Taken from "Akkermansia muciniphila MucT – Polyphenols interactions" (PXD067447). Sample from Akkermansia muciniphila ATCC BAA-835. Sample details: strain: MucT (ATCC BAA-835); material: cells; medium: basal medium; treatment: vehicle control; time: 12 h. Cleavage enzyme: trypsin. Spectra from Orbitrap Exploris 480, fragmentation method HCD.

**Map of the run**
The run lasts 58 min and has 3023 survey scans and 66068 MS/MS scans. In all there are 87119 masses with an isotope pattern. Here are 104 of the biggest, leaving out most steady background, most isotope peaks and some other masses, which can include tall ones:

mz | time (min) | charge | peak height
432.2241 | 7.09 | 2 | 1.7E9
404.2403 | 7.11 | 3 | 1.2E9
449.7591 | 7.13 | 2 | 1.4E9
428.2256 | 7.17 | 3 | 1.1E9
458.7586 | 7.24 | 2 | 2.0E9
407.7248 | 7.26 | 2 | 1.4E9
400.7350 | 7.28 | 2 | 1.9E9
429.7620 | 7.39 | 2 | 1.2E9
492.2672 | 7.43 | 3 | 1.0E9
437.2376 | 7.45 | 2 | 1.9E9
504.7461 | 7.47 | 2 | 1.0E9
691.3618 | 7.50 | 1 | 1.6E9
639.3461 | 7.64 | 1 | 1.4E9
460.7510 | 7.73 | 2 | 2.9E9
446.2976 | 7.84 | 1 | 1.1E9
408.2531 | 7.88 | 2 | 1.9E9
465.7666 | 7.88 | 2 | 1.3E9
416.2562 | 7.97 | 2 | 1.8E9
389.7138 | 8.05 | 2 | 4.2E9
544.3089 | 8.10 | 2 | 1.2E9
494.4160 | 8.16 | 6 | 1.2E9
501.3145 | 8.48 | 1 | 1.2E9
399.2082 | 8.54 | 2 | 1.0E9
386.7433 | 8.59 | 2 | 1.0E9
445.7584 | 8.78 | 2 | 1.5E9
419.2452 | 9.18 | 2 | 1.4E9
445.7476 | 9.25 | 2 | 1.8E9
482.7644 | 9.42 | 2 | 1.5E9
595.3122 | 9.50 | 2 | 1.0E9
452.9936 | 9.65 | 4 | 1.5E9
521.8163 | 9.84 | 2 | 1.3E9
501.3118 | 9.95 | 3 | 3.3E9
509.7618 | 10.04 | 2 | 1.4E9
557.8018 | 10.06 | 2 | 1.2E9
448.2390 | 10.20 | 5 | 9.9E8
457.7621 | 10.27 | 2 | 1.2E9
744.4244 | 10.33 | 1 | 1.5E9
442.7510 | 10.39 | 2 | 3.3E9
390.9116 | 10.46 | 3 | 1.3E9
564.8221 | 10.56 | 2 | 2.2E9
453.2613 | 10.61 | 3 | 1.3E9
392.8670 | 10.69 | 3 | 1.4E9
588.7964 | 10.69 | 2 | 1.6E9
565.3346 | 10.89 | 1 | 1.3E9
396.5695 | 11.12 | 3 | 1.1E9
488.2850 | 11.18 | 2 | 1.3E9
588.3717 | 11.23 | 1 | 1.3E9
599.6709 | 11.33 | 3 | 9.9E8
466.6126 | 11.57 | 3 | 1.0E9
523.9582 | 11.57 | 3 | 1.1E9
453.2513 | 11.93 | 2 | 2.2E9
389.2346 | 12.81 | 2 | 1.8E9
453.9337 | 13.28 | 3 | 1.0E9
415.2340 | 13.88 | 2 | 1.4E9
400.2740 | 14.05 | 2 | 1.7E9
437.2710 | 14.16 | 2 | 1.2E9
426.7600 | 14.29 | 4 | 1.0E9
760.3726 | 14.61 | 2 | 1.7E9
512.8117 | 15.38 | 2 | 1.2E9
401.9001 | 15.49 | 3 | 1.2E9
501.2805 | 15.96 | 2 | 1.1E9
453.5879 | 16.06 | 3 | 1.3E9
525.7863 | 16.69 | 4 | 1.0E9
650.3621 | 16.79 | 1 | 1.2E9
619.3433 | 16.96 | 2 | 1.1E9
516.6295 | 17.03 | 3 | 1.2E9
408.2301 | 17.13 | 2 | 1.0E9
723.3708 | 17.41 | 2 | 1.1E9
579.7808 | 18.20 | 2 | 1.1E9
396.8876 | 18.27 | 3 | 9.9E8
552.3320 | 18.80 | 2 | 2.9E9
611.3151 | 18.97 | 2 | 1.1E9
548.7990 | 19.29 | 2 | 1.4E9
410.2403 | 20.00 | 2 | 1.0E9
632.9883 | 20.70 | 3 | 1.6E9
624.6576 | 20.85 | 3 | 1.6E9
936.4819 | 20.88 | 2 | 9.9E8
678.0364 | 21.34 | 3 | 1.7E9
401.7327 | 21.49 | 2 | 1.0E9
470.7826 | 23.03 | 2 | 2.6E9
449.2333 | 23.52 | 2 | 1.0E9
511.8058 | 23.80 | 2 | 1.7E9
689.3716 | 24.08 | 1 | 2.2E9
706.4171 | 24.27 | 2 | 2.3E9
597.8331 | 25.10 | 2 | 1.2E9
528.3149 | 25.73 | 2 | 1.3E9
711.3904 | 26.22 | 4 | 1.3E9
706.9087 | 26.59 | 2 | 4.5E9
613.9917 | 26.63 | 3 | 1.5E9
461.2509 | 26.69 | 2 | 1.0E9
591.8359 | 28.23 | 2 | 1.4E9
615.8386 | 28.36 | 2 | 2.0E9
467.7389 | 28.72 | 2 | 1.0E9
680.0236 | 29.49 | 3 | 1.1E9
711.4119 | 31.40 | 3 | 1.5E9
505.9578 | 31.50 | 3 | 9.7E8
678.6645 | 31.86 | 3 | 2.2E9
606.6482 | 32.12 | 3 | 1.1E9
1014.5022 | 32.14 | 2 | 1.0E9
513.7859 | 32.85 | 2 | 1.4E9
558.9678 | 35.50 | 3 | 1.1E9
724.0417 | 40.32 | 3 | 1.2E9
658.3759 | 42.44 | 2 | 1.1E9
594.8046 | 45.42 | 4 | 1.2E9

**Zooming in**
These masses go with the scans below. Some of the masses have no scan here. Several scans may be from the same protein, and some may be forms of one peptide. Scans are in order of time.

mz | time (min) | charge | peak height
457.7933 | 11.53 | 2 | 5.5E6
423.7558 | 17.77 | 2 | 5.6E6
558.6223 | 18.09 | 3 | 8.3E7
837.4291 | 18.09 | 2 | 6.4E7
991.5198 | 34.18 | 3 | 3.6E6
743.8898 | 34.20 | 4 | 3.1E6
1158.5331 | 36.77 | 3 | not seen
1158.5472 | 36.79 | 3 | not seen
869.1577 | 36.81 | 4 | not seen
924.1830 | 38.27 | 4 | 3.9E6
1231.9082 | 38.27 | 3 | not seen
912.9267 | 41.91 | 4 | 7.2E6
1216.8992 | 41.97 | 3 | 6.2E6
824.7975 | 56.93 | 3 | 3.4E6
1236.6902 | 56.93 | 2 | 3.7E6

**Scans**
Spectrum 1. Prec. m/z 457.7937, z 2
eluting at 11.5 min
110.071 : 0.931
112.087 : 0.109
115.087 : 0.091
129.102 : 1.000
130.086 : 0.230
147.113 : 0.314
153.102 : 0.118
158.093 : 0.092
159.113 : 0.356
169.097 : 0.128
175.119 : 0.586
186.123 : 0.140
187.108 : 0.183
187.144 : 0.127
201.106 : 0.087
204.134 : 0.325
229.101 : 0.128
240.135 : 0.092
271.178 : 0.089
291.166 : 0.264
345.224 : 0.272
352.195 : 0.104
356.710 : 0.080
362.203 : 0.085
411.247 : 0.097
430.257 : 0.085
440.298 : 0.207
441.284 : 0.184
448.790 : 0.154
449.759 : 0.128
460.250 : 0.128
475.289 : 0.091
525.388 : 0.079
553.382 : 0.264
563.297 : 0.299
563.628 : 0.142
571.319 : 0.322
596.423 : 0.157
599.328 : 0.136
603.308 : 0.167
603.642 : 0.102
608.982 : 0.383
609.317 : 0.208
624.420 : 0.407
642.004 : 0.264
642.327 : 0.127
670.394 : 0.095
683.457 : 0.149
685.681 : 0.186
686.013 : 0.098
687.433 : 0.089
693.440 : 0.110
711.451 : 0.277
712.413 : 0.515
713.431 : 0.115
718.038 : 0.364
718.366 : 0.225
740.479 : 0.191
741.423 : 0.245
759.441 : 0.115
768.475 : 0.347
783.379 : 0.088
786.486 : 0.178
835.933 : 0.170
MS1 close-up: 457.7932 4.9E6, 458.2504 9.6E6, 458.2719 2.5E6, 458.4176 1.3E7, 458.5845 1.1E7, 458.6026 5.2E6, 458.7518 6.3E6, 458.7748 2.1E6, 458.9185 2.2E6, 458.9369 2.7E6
Ranking: {"ARLVLASGK": "firm"}
Annotation: R-NH3 immonium (112.09); y1-H2O (129.10); y1-NH3 (130.09); y1 (147.11); y2-H2O (186.12); y2-NH3 (187.11); y2 (204.13); y3 (291.17); y4 (362.20); b4 (440.30); prec-H2O²⁺ (448.79); y5 (475.29); a5 (525.39); b5 (553.38); a6 (596.42); b6 (624.42); a7 (683.46); b7-H2O (693.44); b7 (711.45); a8 (740.48); b8 (768.48)

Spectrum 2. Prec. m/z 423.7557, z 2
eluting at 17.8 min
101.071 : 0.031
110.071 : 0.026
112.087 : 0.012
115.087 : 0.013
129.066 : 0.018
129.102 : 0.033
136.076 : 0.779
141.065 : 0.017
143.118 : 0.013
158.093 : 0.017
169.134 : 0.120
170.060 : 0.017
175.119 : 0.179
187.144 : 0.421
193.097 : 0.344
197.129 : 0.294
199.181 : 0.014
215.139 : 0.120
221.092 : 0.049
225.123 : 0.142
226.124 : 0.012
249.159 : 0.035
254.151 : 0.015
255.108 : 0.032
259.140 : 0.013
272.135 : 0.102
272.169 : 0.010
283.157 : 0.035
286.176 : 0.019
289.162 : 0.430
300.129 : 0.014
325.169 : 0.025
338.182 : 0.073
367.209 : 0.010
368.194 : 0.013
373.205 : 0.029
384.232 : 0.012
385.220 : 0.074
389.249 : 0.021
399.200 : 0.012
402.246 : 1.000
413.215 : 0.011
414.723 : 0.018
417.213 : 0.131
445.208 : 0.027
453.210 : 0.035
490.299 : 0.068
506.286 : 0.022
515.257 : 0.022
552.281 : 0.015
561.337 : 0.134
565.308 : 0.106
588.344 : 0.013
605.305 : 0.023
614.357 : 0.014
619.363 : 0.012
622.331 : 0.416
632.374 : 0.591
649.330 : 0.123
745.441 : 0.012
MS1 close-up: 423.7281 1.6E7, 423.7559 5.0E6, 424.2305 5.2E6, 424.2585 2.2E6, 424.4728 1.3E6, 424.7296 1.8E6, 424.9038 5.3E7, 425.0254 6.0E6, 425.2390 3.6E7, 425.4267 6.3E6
Ranking: {"TLAATLTR": "firm"}
Annotation: R-NH3 immonium (112.09); y1-NH3 (158.09); y1 (175.12); a2 (187.14); b2-H2O (197.13); b2 (215.14); y2-NH3 (259.14); y5-H2O²⁺ (272.17); b3 (286.18); y3 (389.25); y4 (490.30); y5 (561.34); y6-H2O (614.36); y6 (632.37)

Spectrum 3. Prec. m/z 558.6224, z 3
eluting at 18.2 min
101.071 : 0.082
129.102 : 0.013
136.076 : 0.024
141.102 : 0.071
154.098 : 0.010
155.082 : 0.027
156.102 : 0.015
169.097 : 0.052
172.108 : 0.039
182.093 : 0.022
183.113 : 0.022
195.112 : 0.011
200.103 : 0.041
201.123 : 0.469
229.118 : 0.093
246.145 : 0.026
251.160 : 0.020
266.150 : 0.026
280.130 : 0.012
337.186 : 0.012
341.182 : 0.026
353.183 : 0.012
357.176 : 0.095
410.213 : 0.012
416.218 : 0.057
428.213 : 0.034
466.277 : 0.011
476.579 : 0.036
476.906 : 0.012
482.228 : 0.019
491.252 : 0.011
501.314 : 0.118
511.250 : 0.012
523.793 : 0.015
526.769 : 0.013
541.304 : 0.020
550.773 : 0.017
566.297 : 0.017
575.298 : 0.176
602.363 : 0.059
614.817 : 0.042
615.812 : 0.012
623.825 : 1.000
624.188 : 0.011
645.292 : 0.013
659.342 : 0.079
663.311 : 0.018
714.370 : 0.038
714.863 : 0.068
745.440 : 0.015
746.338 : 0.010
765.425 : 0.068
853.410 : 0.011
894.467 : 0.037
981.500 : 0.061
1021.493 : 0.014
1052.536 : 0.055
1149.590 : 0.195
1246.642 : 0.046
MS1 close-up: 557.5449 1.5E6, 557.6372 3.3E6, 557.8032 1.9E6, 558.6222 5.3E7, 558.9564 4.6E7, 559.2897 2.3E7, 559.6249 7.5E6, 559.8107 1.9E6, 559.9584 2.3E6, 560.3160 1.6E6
Ranking: {"DIQAPPASEYTPTRK": "firm"}
Annotation: Q immonium (101.07); y1-H2O (129.10); Y immonium (136.08); internal AP-CO (141.10); internal AP (169.10); internal QA-CO (172.11); internal PP (195.11); internal QA (200.10); a2 (201.12); b2 (229.12); y4²⁺ (251.16); internal APP (266.15); internal APPA (337.19); internal PPAS (353.18); b3 (357.18); b4 (428.21); y8²⁺ (491.25); y4 (501.31); y9²⁺ (526.77); y10-H2O²⁺ (566.30); y10²⁺ (575.30); y5 (602.36); y11-H2O²⁺ (614.82); y11²⁺ (623.83); internal PPASEY (645.29); y12²⁺ (659.34); y13-H2O²⁺ (714.37); y13-NH3²⁺ (714.86); y6 (765.43); y7 (894.47); y8 (981.50); y9 (1052.54); y10 (1149.59); y11 (1246.64)

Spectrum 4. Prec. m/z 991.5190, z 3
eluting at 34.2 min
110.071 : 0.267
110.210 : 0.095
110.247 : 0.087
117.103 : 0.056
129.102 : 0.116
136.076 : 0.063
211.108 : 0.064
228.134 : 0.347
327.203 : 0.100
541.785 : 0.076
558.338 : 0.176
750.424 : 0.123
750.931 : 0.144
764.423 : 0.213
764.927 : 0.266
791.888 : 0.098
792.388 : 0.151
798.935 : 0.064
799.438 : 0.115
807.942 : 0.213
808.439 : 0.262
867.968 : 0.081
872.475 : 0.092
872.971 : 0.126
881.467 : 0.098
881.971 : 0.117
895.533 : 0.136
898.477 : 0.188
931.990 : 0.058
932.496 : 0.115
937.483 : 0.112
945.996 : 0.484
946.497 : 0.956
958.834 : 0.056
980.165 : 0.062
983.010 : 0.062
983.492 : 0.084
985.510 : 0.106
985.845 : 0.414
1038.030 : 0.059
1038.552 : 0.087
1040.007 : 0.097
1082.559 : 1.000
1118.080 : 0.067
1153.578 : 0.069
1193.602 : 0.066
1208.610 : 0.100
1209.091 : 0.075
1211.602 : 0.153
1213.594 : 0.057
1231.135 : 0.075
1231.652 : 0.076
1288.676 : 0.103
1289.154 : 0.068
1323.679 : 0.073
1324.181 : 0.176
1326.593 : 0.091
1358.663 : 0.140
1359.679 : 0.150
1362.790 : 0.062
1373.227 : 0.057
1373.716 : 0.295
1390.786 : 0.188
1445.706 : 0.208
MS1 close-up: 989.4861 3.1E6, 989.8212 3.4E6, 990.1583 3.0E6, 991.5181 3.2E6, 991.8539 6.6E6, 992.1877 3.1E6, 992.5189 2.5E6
Ranking: {"VQVADLLRPNGNLHSFEPSPQDIAAAGR": "good"}
Annotation: H immonium (110.07); b2-NH3 (211.11); b2 (228.13); b3 (327.20); y11²⁺ (541.79); y6 (558.34); b14²⁺ (764.42); b14²⁺ 13C (764.93); y15²⁺ (791.89); y15²⁺ 13C (792.39); b15-H2O²⁺ (798.94); b15-NH3²⁺ (799.44); b15²⁺ (807.94); b15²⁺ 13C (808.44); b16-H2O²⁺ (872.48); b16-NH3²⁺ (872.97); b16²⁺ (881.47); b16²⁺ 13C (881.97); b8 (895.53); y9 (898.48); b17-NH3²⁺ (937.48); b17²⁺ (946.00); b17²⁺ 13C (946.50); y10 (985.51); prec-NH3³⁺ (985.85); b19²⁺ (1038.03); y11 (1082.56); y12-H2O (1193.60); y12 (1211.60); y25²⁺ (1323.68); y25²⁺ 13C (1324.18); y13 (1358.66); a13 (1362.79); y26²⁺ (1373.23); b13 (1390.79); y14 (1445.71)

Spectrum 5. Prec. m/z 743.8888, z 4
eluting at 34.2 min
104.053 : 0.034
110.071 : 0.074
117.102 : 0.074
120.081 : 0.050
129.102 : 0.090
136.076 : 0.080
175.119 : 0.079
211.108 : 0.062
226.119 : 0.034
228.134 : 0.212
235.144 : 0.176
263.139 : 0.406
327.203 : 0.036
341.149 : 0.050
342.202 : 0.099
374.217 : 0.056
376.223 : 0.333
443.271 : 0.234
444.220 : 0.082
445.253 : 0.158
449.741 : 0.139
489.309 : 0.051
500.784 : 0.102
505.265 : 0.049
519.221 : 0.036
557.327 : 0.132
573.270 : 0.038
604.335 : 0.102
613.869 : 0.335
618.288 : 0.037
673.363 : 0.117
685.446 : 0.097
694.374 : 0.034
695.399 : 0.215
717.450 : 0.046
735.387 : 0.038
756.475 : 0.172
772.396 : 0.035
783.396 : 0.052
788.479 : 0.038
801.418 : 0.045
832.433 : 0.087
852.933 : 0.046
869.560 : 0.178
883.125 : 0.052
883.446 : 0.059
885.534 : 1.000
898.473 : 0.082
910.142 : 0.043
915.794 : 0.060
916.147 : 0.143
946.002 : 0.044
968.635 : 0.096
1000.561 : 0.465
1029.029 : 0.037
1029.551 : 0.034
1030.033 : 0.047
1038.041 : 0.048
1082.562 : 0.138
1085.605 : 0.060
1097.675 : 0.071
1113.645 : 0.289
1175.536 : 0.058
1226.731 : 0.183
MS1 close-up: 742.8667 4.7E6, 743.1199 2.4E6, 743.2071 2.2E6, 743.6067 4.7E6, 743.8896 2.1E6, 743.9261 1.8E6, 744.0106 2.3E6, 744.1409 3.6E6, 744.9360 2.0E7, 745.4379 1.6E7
The same neutral mass as scan 4, at another charge and at about the same time. Recurring here: scan 4's b2, b3, b17²⁺, b19²⁺, y9 and y11.
Ranking: {"VQVADLLRPNGNLHSFEPSPQDIAAAGR": "good"}
Annotation: H immonium (110.07); F immonium (120.08); y1 (175.12); b2-NH3 (211.11); b2 (228.13); b3 (327.20); y4 (374.22); y5 (445.25); y9²⁺ (449.74); y7 (673.36); y8 (801.42); y9 (898.47); b17²⁺ (946.00); b19-H2O²⁺ (1029.03); b19²⁺ (1038.04); y11 (1082.56)
Further peaks fit a co-eluting peptide: FGGQEVIAGNIIIR (2+), giving b5 (519.22); b6 (618.29); y7 (756.48); y8 (869.56); y10 (1097.68)

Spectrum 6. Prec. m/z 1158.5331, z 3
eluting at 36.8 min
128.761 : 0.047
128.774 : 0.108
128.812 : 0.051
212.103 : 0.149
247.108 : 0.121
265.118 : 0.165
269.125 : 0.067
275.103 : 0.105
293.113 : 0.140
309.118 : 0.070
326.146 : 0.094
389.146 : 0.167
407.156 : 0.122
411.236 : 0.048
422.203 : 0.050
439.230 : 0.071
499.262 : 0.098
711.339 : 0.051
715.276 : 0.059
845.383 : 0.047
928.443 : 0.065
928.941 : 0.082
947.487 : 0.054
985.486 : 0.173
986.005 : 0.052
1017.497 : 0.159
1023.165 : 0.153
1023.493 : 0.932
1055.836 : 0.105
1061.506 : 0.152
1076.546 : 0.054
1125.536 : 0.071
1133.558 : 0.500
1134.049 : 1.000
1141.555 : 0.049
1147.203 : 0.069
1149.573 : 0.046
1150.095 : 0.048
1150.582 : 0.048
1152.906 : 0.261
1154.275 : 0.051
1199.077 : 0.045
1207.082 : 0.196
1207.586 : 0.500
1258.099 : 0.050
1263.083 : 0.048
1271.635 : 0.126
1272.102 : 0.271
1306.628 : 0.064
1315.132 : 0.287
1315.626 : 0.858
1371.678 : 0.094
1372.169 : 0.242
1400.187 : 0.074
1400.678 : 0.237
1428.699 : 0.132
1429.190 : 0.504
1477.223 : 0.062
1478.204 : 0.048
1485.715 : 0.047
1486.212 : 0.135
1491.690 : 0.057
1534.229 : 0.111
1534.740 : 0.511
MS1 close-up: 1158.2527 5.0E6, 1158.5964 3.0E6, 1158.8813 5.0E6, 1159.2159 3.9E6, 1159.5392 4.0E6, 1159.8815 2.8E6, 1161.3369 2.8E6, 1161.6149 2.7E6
Ranking: {"EYNPNGGLSEFPAELSFQSYYKYSRQQRD": "good"}
Annotation: a2 (265.12); internal PNG (269.13); b2-H2O (275.10); b2 (293.11); internal NPN (326.15); b3-H2O (389.15); b3 (407.16); internal PNGGL (439.23); b7-NH3 (715.28); b8 (845.38); y14²⁺ (928.44); y14²⁺ 13C (928.94); y26³⁺ (1023.17); y18²⁺ (1133.56); y19²⁺ (1207.08); y19²⁺ 13C (1207.59); y20-NH3²⁺ (1263.08); y20²⁺ (1271.64); y21-NH3²⁺ (1306.63); y21²⁺ (1315.13); y21²⁺ 13C (1315.63); y22²⁺ (1371.68); y22²⁺ 13C (1372.17); y23²⁺ (1400.19); y23²⁺ 13C (1400.68); y24²⁺ (1428.70); y25-NH3²⁺ (1477.22); y25²⁺ (1485.72); y25²⁺ 13C (1486.21); y26²⁺ (1534.23)

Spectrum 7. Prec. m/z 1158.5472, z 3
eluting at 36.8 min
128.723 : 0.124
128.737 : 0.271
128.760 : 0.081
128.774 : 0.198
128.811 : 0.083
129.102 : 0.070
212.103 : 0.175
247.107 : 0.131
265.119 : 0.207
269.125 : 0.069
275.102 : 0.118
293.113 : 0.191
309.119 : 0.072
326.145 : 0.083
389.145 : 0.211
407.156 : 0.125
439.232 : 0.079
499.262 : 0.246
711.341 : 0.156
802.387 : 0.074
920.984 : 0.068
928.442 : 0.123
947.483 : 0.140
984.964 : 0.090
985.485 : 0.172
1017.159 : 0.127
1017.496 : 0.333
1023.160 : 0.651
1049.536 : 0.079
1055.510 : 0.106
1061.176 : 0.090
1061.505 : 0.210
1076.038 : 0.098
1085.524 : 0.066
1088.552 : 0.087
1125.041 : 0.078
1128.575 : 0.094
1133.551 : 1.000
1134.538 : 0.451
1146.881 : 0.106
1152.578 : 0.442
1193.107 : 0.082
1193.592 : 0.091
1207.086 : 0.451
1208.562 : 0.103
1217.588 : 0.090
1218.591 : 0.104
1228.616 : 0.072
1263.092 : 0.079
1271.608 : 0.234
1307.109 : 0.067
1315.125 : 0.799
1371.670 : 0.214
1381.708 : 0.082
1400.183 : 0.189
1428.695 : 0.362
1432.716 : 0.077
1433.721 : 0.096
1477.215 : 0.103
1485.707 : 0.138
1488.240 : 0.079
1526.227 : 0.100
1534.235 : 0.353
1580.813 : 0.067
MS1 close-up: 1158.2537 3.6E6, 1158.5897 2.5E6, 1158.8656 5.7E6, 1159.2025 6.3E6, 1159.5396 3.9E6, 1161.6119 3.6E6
Same precursor as scan 6 and at about the same time. Shared peaks include scan 6's y20²⁺, y21²⁺, y22²⁺, y23²⁺, y24²⁺, y25²⁺, y26²⁺ and y26³⁺.
Ranking: {"EYNPNGGLSEFPAELSFQSYYKYSRQQRD": "good"}
Annotation: internal NP (212.10); a2 (265.12); internal PNG (269.13); b2-H2O (275.10); b2 (293.11); internal NPN (326.15); b3-H2O (389.15); b3 (407.16); internal PNGGL (439.23); y12-H2O²⁺ (802.39); y14²⁺ (928.44); y26³⁺ (1023.16); y27³⁺ (1061.18); y27³⁺ 13C (1061.51); y18-NH3²⁺ (1125.04); y18²⁺ (1133.55); y19²⁺ (1207.09); y20-NH3²⁺ (1263.09); y20²⁺ (1271.61); y21²⁺ (1315.13); y22²⁺ (1371.67); y23²⁺ (1400.18); y24²⁺ (1428.70); y25²⁺ (1485.71); y26²⁺ (1534.24)

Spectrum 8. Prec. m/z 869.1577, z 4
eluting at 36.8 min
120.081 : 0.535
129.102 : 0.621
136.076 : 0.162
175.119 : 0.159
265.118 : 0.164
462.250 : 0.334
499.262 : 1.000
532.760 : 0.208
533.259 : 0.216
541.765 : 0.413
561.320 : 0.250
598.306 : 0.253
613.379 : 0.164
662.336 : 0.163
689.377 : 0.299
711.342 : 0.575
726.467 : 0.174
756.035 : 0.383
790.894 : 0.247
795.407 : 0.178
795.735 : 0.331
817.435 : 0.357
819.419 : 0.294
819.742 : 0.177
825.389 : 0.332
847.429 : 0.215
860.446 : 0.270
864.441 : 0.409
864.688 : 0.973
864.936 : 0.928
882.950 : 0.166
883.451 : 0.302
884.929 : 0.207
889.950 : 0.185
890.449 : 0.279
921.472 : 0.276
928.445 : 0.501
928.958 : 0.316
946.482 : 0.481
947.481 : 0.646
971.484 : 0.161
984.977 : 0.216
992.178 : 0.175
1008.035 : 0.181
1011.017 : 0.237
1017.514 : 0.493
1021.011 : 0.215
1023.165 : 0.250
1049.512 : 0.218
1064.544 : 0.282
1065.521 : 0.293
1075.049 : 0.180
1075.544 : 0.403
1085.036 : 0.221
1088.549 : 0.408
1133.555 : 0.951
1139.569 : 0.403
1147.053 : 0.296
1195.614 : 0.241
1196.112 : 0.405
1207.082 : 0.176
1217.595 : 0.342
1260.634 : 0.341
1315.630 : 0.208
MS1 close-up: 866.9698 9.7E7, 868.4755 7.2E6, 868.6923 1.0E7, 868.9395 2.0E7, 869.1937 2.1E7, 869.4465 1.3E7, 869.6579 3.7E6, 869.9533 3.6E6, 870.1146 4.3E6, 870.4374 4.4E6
Same neutral mass as scan 7, at another charge and at about the same time. Shared peaks include that scan's y14²⁺, y18²⁺, y19²⁺ and y26³⁺.
Ranking: {"EYNPNGGLSEFPAELSFQSYYKYSRQQRD": "good"}
Annotation: F immonium (120.08); Y immonium (136.08); a2 (265.12); y18³⁺ (756.04); y13²⁺ (884.93); y14²⁺ (928.45); y15²⁺ (984.98); y26³⁺ (1023.17); y16²⁺ (1049.51); y17²⁺ (1085.04); y18²⁺ (1133.56); y19²⁺ (1207.08)
Further peaks fit a co-eluting peptide: RAAAEPDNKELQEQLAQFSKEAAEQQVALCR (4+), giving y1 (175.12); y4 (462.25); b5 (499.26); y5 (561.32); y6 (689.38); b7 (711.34); y7 (817.44); b8 (825.39); y8 (946.48); y9 (1017.51); b11 (1195.61); y11 (1217.60)

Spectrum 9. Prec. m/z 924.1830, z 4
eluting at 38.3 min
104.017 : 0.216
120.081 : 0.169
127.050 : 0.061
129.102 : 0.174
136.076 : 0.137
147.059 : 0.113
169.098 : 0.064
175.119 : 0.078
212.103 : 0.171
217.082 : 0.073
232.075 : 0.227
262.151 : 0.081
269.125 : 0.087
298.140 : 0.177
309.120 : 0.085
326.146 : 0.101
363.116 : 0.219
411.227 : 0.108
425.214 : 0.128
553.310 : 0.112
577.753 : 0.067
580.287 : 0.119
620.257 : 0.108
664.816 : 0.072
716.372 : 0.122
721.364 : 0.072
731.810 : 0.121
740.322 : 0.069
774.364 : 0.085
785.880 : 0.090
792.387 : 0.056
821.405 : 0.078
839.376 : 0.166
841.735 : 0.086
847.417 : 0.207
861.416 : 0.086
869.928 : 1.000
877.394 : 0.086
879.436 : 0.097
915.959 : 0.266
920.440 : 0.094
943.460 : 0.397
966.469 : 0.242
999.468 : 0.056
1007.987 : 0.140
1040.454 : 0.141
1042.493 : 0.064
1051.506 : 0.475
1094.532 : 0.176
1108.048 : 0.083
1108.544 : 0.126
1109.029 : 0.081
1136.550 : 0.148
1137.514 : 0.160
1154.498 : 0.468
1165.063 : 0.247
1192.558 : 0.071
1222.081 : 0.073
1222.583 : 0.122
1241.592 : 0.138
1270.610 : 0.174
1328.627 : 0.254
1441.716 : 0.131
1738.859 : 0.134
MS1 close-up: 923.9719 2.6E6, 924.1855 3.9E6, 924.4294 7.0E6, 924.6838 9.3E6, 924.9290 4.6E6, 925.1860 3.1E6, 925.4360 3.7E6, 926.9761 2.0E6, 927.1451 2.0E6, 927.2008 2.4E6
Ranking: {"C(pam)GMSGLKEYNPNGGLSEFPAELSFQSYYKYSR": "fair"}
Annotation: F immonium (120.08); Y immonium (136.08); a1 (147.06); internal PA (169.10); y1 (175.12); internal NP (212.10); internal SE (217.08); b2 (232.08); y2 (262.15); internal PNG (269.13); internal PAE (298.14); internal NPN (326.15); b3 (363.12); internal PAEL (411.23); y3 (425.21); y4 (553.31); b10²⁺ (577.75); y14³⁺ (580.29); b6 (620.26); y10²⁺ (664.82); y5 (716.37); y11²⁺ (721.36); b14-NH3²⁺ (731.81); b14²⁺ (740.32); y12²⁺ (785.88); y13²⁺ (821.41); y22³⁺ (847.42); y6-H2O (861.42); y14²⁺ (869.93); b8 (877.39); y6 (879.44); y15²⁺ (943.46); y7 (966.47); y16-NH3²⁺ (999.47); y16²⁺ (1007.99); b9 (1040.45); y17-H2O²⁺ (1042.49); y17²⁺ (1051.51); y8 (1094.53); y18²⁺ (1108.05); y18²⁺ 13C (1108.54); y19²⁺ (1136.55); b10 (1154.50); y20²⁺ (1165.06); y21²⁺ (1222.08); y21²⁺ 13C (1222.58); y9 (1241.59); y22²⁺ (1270.61); y10 (1328.63); y11 (1441.72); y14 (1738.86)

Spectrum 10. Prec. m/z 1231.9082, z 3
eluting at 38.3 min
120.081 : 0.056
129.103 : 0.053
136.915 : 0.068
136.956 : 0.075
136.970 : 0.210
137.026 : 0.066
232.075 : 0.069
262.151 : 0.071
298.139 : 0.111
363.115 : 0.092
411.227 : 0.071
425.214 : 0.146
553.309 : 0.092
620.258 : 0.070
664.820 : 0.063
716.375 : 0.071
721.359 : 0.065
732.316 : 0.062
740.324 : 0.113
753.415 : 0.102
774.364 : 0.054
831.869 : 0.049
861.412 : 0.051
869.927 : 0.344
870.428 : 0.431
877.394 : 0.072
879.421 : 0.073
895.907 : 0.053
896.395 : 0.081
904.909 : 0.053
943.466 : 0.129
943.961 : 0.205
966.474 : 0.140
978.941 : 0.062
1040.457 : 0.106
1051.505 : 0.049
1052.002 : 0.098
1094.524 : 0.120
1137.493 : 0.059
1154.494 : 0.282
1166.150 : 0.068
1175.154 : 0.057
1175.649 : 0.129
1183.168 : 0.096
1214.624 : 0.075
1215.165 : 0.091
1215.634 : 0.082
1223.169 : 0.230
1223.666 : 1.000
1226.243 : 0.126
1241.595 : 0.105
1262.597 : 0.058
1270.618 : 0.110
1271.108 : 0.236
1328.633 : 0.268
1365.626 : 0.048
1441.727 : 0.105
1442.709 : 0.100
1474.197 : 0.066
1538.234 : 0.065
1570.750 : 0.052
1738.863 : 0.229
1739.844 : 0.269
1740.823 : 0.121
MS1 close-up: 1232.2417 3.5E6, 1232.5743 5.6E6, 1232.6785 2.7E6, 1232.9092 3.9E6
Ranking: {"C(pam)GMSGLKEYNPNGGLSEFPAELSFQSYYKYSR": "fair"}
Annotation: F immonium (120.08); b2 (232.08); y2 (262.15); internal PAE (298.14); b3 (363.12); internal PAEL (411.23); y3 (425.21); y4 (553.31); b6 (620.26); y10²⁺ (664.82); y5 (716.38); y11²⁺ (721.36); b14²⁺ (740.32); b16-NH3²⁺ (831.87); y6-H2O (861.41); y14²⁺ (869.93); y14²⁺ 13C (870.43); b8 (877.39); y6 (879.42); b17-H2O²⁺ (895.91); b17-NH3²⁺ (896.40); b17²⁺ (904.91); y15²⁺ (943.47); y15²⁺ 13C (943.96); y7 (966.47); b9 (1040.46); y17²⁺ (1051.51); y17²⁺ 13C (1052.00); y8 (1094.52); b10 (1154.49); prec-NH3³⁺ (1226.24); y9 (1241.60); y22²⁺ (1270.62); y22²⁺ 13C (1271.11); y10 (1328.63); y11 (1441.73); y12 (1570.75); y14 (1738.86)

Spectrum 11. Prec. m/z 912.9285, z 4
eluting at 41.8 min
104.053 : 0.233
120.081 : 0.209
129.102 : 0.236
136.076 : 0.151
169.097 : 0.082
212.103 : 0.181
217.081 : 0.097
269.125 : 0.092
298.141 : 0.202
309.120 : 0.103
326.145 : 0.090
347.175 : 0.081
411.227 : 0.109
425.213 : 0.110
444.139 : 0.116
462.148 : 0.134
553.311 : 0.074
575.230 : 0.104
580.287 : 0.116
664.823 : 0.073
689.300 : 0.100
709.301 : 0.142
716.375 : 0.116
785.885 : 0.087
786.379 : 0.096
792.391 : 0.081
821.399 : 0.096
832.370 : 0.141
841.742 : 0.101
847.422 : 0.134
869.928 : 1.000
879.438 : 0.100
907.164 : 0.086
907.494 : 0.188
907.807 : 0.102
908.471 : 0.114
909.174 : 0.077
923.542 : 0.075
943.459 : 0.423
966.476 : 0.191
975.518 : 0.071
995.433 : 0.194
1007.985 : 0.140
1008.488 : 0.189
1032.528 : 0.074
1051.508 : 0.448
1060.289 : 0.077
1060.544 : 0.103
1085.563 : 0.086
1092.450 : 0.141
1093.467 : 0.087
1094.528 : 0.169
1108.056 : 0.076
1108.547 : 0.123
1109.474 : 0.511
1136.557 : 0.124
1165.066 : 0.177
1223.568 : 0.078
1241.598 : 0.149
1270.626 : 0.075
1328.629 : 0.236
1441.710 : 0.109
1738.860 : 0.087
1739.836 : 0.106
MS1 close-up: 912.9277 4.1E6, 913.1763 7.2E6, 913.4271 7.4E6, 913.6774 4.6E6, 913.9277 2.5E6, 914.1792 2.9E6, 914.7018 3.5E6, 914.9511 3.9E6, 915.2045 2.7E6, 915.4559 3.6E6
Ranking: {"(+26)-CGMSGLKEYNPNGGLSEFPAELSFQSYYKYSR": "fair"}
Annotation: M immonium (104.05); F immonium (120.08); Y immonium (136.08); internal PA (169.10); internal NP (212.10); internal SE (217.08); internal PNG (269.13); internal PAE (298.14); internal NPN (326.15); internal PAEL (411.23); y3 (425.21); b5-H2O (444.14); b5 (462.15); y4 (553.31); b6 (575.23); y14³⁺ (580.29); y10²⁺ (664.82); b13²⁺ (689.30); b14-NH3²⁺ (709.30); y5 (716.38); y12²⁺ (785.89); y13²⁺ (821.40); b8 (832.37); y22³⁺ (847.42); y14²⁺ (869.93); y6 (879.44); y15²⁺ (943.46); y7 (966.48); b9 (995.43); y16²⁺ (1007.99); y16²⁺ 13C (1008.49); y17²⁺ (1051.51); b10-NH3 (1092.45); y8 (1094.53); y18²⁺ (1108.06); b10 (1109.47); y19²⁺ (1136.56); y20²⁺ (1165.07); y9-H2O (1223.57); y9 (1241.60); y22²⁺ (1270.63); y10 (1328.63); y11 (1441.71); y14 (1738.86)

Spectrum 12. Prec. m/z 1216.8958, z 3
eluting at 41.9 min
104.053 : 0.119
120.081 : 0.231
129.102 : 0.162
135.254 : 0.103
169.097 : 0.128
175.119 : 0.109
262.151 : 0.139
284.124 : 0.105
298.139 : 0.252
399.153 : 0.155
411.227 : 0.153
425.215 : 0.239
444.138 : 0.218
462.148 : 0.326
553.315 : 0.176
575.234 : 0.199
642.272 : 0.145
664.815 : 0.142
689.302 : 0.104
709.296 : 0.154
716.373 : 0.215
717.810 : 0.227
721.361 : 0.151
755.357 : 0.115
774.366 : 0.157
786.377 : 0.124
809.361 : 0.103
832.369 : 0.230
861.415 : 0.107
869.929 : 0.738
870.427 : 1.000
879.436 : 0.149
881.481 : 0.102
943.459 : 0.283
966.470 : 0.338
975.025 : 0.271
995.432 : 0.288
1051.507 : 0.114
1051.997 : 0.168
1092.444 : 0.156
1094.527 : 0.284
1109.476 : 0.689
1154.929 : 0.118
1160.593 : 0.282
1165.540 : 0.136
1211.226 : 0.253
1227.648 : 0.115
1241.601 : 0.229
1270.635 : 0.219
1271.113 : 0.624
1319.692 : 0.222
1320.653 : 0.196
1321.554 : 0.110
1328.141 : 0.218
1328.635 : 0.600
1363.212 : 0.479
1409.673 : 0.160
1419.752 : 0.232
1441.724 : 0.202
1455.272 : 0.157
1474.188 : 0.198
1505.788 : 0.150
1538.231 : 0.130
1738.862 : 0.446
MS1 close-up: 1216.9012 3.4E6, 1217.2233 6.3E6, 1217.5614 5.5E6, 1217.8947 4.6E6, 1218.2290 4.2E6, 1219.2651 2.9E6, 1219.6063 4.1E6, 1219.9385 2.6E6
Ranking: {"(+26)-CGMSGLKEYNPNGGLSEFPAELSFQSYYKYSR": "fair"}
Annotation: M immonium (104.05); F immonium (120.08); internal PA (169.10); y1 (175.12); y2 (262.15); internal PAE (298.14); internal PAEL (411.23); y3 (425.22); b5-H2O (444.14); b5 (462.15); y4 (553.32); b6 (575.23); y10²⁺ (664.82); b13²⁺ (689.30); b14-NH3²⁺ (709.30); y5 (716.37); b14²⁺ (717.81); y11²⁺ (721.36); b15²⁺ (774.37); b16-NH3²⁺ (809.36); b8 (832.37); y6-H2O (861.42); y14²⁺ (869.93); y14²⁺ 13C (870.43); y6 (879.44); y15²⁺ (943.46); y7 (966.47); b9 (995.43); y17²⁺ (1051.51); b10-NH3 (1092.44); y8 (1094.53); b10 (1109.48); prec-NH3³⁺ (1211.23); y9 (1241.60); y10 (1328.64); y11 (1441.72); y14 (1738.86)

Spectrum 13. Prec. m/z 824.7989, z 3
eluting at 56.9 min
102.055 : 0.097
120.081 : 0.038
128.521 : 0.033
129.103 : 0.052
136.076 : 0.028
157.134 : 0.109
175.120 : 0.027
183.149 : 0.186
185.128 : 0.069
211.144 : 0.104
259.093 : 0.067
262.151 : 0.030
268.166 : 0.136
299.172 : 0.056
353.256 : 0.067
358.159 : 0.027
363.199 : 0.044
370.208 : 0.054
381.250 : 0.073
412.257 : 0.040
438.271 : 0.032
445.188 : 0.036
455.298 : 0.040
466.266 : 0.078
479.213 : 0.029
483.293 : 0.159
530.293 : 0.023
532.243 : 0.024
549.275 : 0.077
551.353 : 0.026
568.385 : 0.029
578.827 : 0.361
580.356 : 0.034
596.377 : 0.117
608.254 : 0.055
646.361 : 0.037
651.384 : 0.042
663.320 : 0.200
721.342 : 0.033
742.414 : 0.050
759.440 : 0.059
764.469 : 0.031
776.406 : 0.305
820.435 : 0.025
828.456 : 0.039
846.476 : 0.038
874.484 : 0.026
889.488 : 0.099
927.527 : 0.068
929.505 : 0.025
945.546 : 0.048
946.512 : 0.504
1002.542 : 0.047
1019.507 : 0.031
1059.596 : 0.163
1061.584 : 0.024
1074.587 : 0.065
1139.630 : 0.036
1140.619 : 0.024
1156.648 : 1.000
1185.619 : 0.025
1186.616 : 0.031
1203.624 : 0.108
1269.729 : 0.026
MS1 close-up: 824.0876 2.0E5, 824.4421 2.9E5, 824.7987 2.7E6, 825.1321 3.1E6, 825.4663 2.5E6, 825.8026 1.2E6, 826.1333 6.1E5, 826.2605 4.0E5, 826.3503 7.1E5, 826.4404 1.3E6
Ranking: {"AIANLIYSVEEIPLGIINWTSR": "good"}
Annotation: E immonium (102.06); Y immonium (136.08); a2 (157.13); y1 (175.12); internal IP-CO (183.15); b2 (185.13); internal IP (211.14); internal EE (259.09); y2 (262.15); internal PLG (268.17); internal IAN (299.17); internal VEE (358.16); y3 (363.20); b4 (370.21); internal IPLG (381.25); internal IANL (412.26); a5 (455.30); b5-NH3 (466.27); internal YSVE (479.21); b5 (483.29); y4 (549.28); a6 (568.39); y10²⁺ (578.83); b6 (596.38); y5 (663.32); b7-NH3 (742.41); b7 (759.44); y6 (776.41); b8-H2O (828.46); b8 (846.48); y7 (889.49); b9-H2O (927.53); b9 (945.55); y8 (946.51); y9 (1059.60); b10 (1074.59); y10-NH3 (1139.63); y10 (1156.65); b11-H2O (1185.62); b11-H2O 13C (1186.62); b11 (1203.62); y11 (1269.73)

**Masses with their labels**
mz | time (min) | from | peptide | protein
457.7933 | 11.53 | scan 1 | ARLVLASGK | Periplasmic solute binding protein (B2ULB0)
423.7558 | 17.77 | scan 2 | TLAATLTR | Periplasmic solute binding protein (B2ULB0)
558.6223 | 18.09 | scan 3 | DIQAPPASEYTPTRK | Exosortase system-associated protein, TIGR04073 family (B2UQ93)
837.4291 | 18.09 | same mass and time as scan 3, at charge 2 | DIQAPPASEYTPTRK | Exosortase system-associated protein, TIGR04073 family (B2UQ93)
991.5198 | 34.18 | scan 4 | VQVADLLRPNGNLHSFEPSPQDIAAAGR | Periplasmic solute binding protein (B2ULB0)
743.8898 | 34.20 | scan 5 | VQVADLLRPNGNLHSFEPSPQDIAAAGR | Periplasmic solute binding protein (B2ULB0)
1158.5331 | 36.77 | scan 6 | EYNPNGGLSEFPAELSFQSYYKYSRQQRD | Exosortase system-associated protein, TIGR04073 family (B2UQ93)
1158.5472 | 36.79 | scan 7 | EYNPNGGLSEFPAELSFQSYYKYSRQQRD | Exosortase system-associated protein, TIGR04073 family (B2UQ93)
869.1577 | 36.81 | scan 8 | EYNPNGGLSEFPAELSFQSYYKYSRQQRD | Exosortase system-associated protein, TIGR04073 family (B2UQ93)
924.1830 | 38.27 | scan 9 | C(pam)GMSGLKEYNPNGGLSEFPAELSFQSYYKYSR (uncertain) | Exosortase system-associated protein, TIGR04073 family (B2UQ93), if the peptide is right
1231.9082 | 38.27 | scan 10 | C(pam)GMSGLKEYNPNGGLSEFPAELSFQSYYKYSR (uncertain) | Exosortase system-associated protein, TIGR04073 family (B2UQ93), if the peptide is right
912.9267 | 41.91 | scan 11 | (+26)-CGMSGLKEYNPNGGLSEFPAELSFQSYYKYSR (uncertain) | Exosortase system-associated protein, TIGR04073 family (B2UQ93), if the peptide is right
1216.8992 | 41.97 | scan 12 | (+26)-CGMSGLKEYNPNGGLSEFPAELSFQSYYKYSR (uncertain) | Exosortase system-associated protein, TIGR04073 family (B2UQ93), if the peptide is right
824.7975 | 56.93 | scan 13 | AIANLIYSVEEIPLGIINWTSR | Exosortase system-associated protein, TIGR04073 family (B2UQ93)
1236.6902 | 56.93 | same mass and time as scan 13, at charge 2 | AIANLIYSVEEIPLGIINWTSR | Exosortase system-associated protein, TIGR04073 family (B2UQ93)

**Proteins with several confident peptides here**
- Scans 1, 2, 4 and 5: 3 peptides of Periplasmic solute binding protein (Amuc_0053, B2ULB0). These scans cover residues 51-87 and 156-163 of its 313 residues.
- Scans 3, 6, 7, 8 and 13: 3 peptides of Exosortase system-associated protein, TIGR04073 family (Amuc_0794, B2UQ93). These scans cover residues 21-35, 39-60 and 116-144 of its 144 residues. Scans 9, 10, 11 and 12 may belong here too.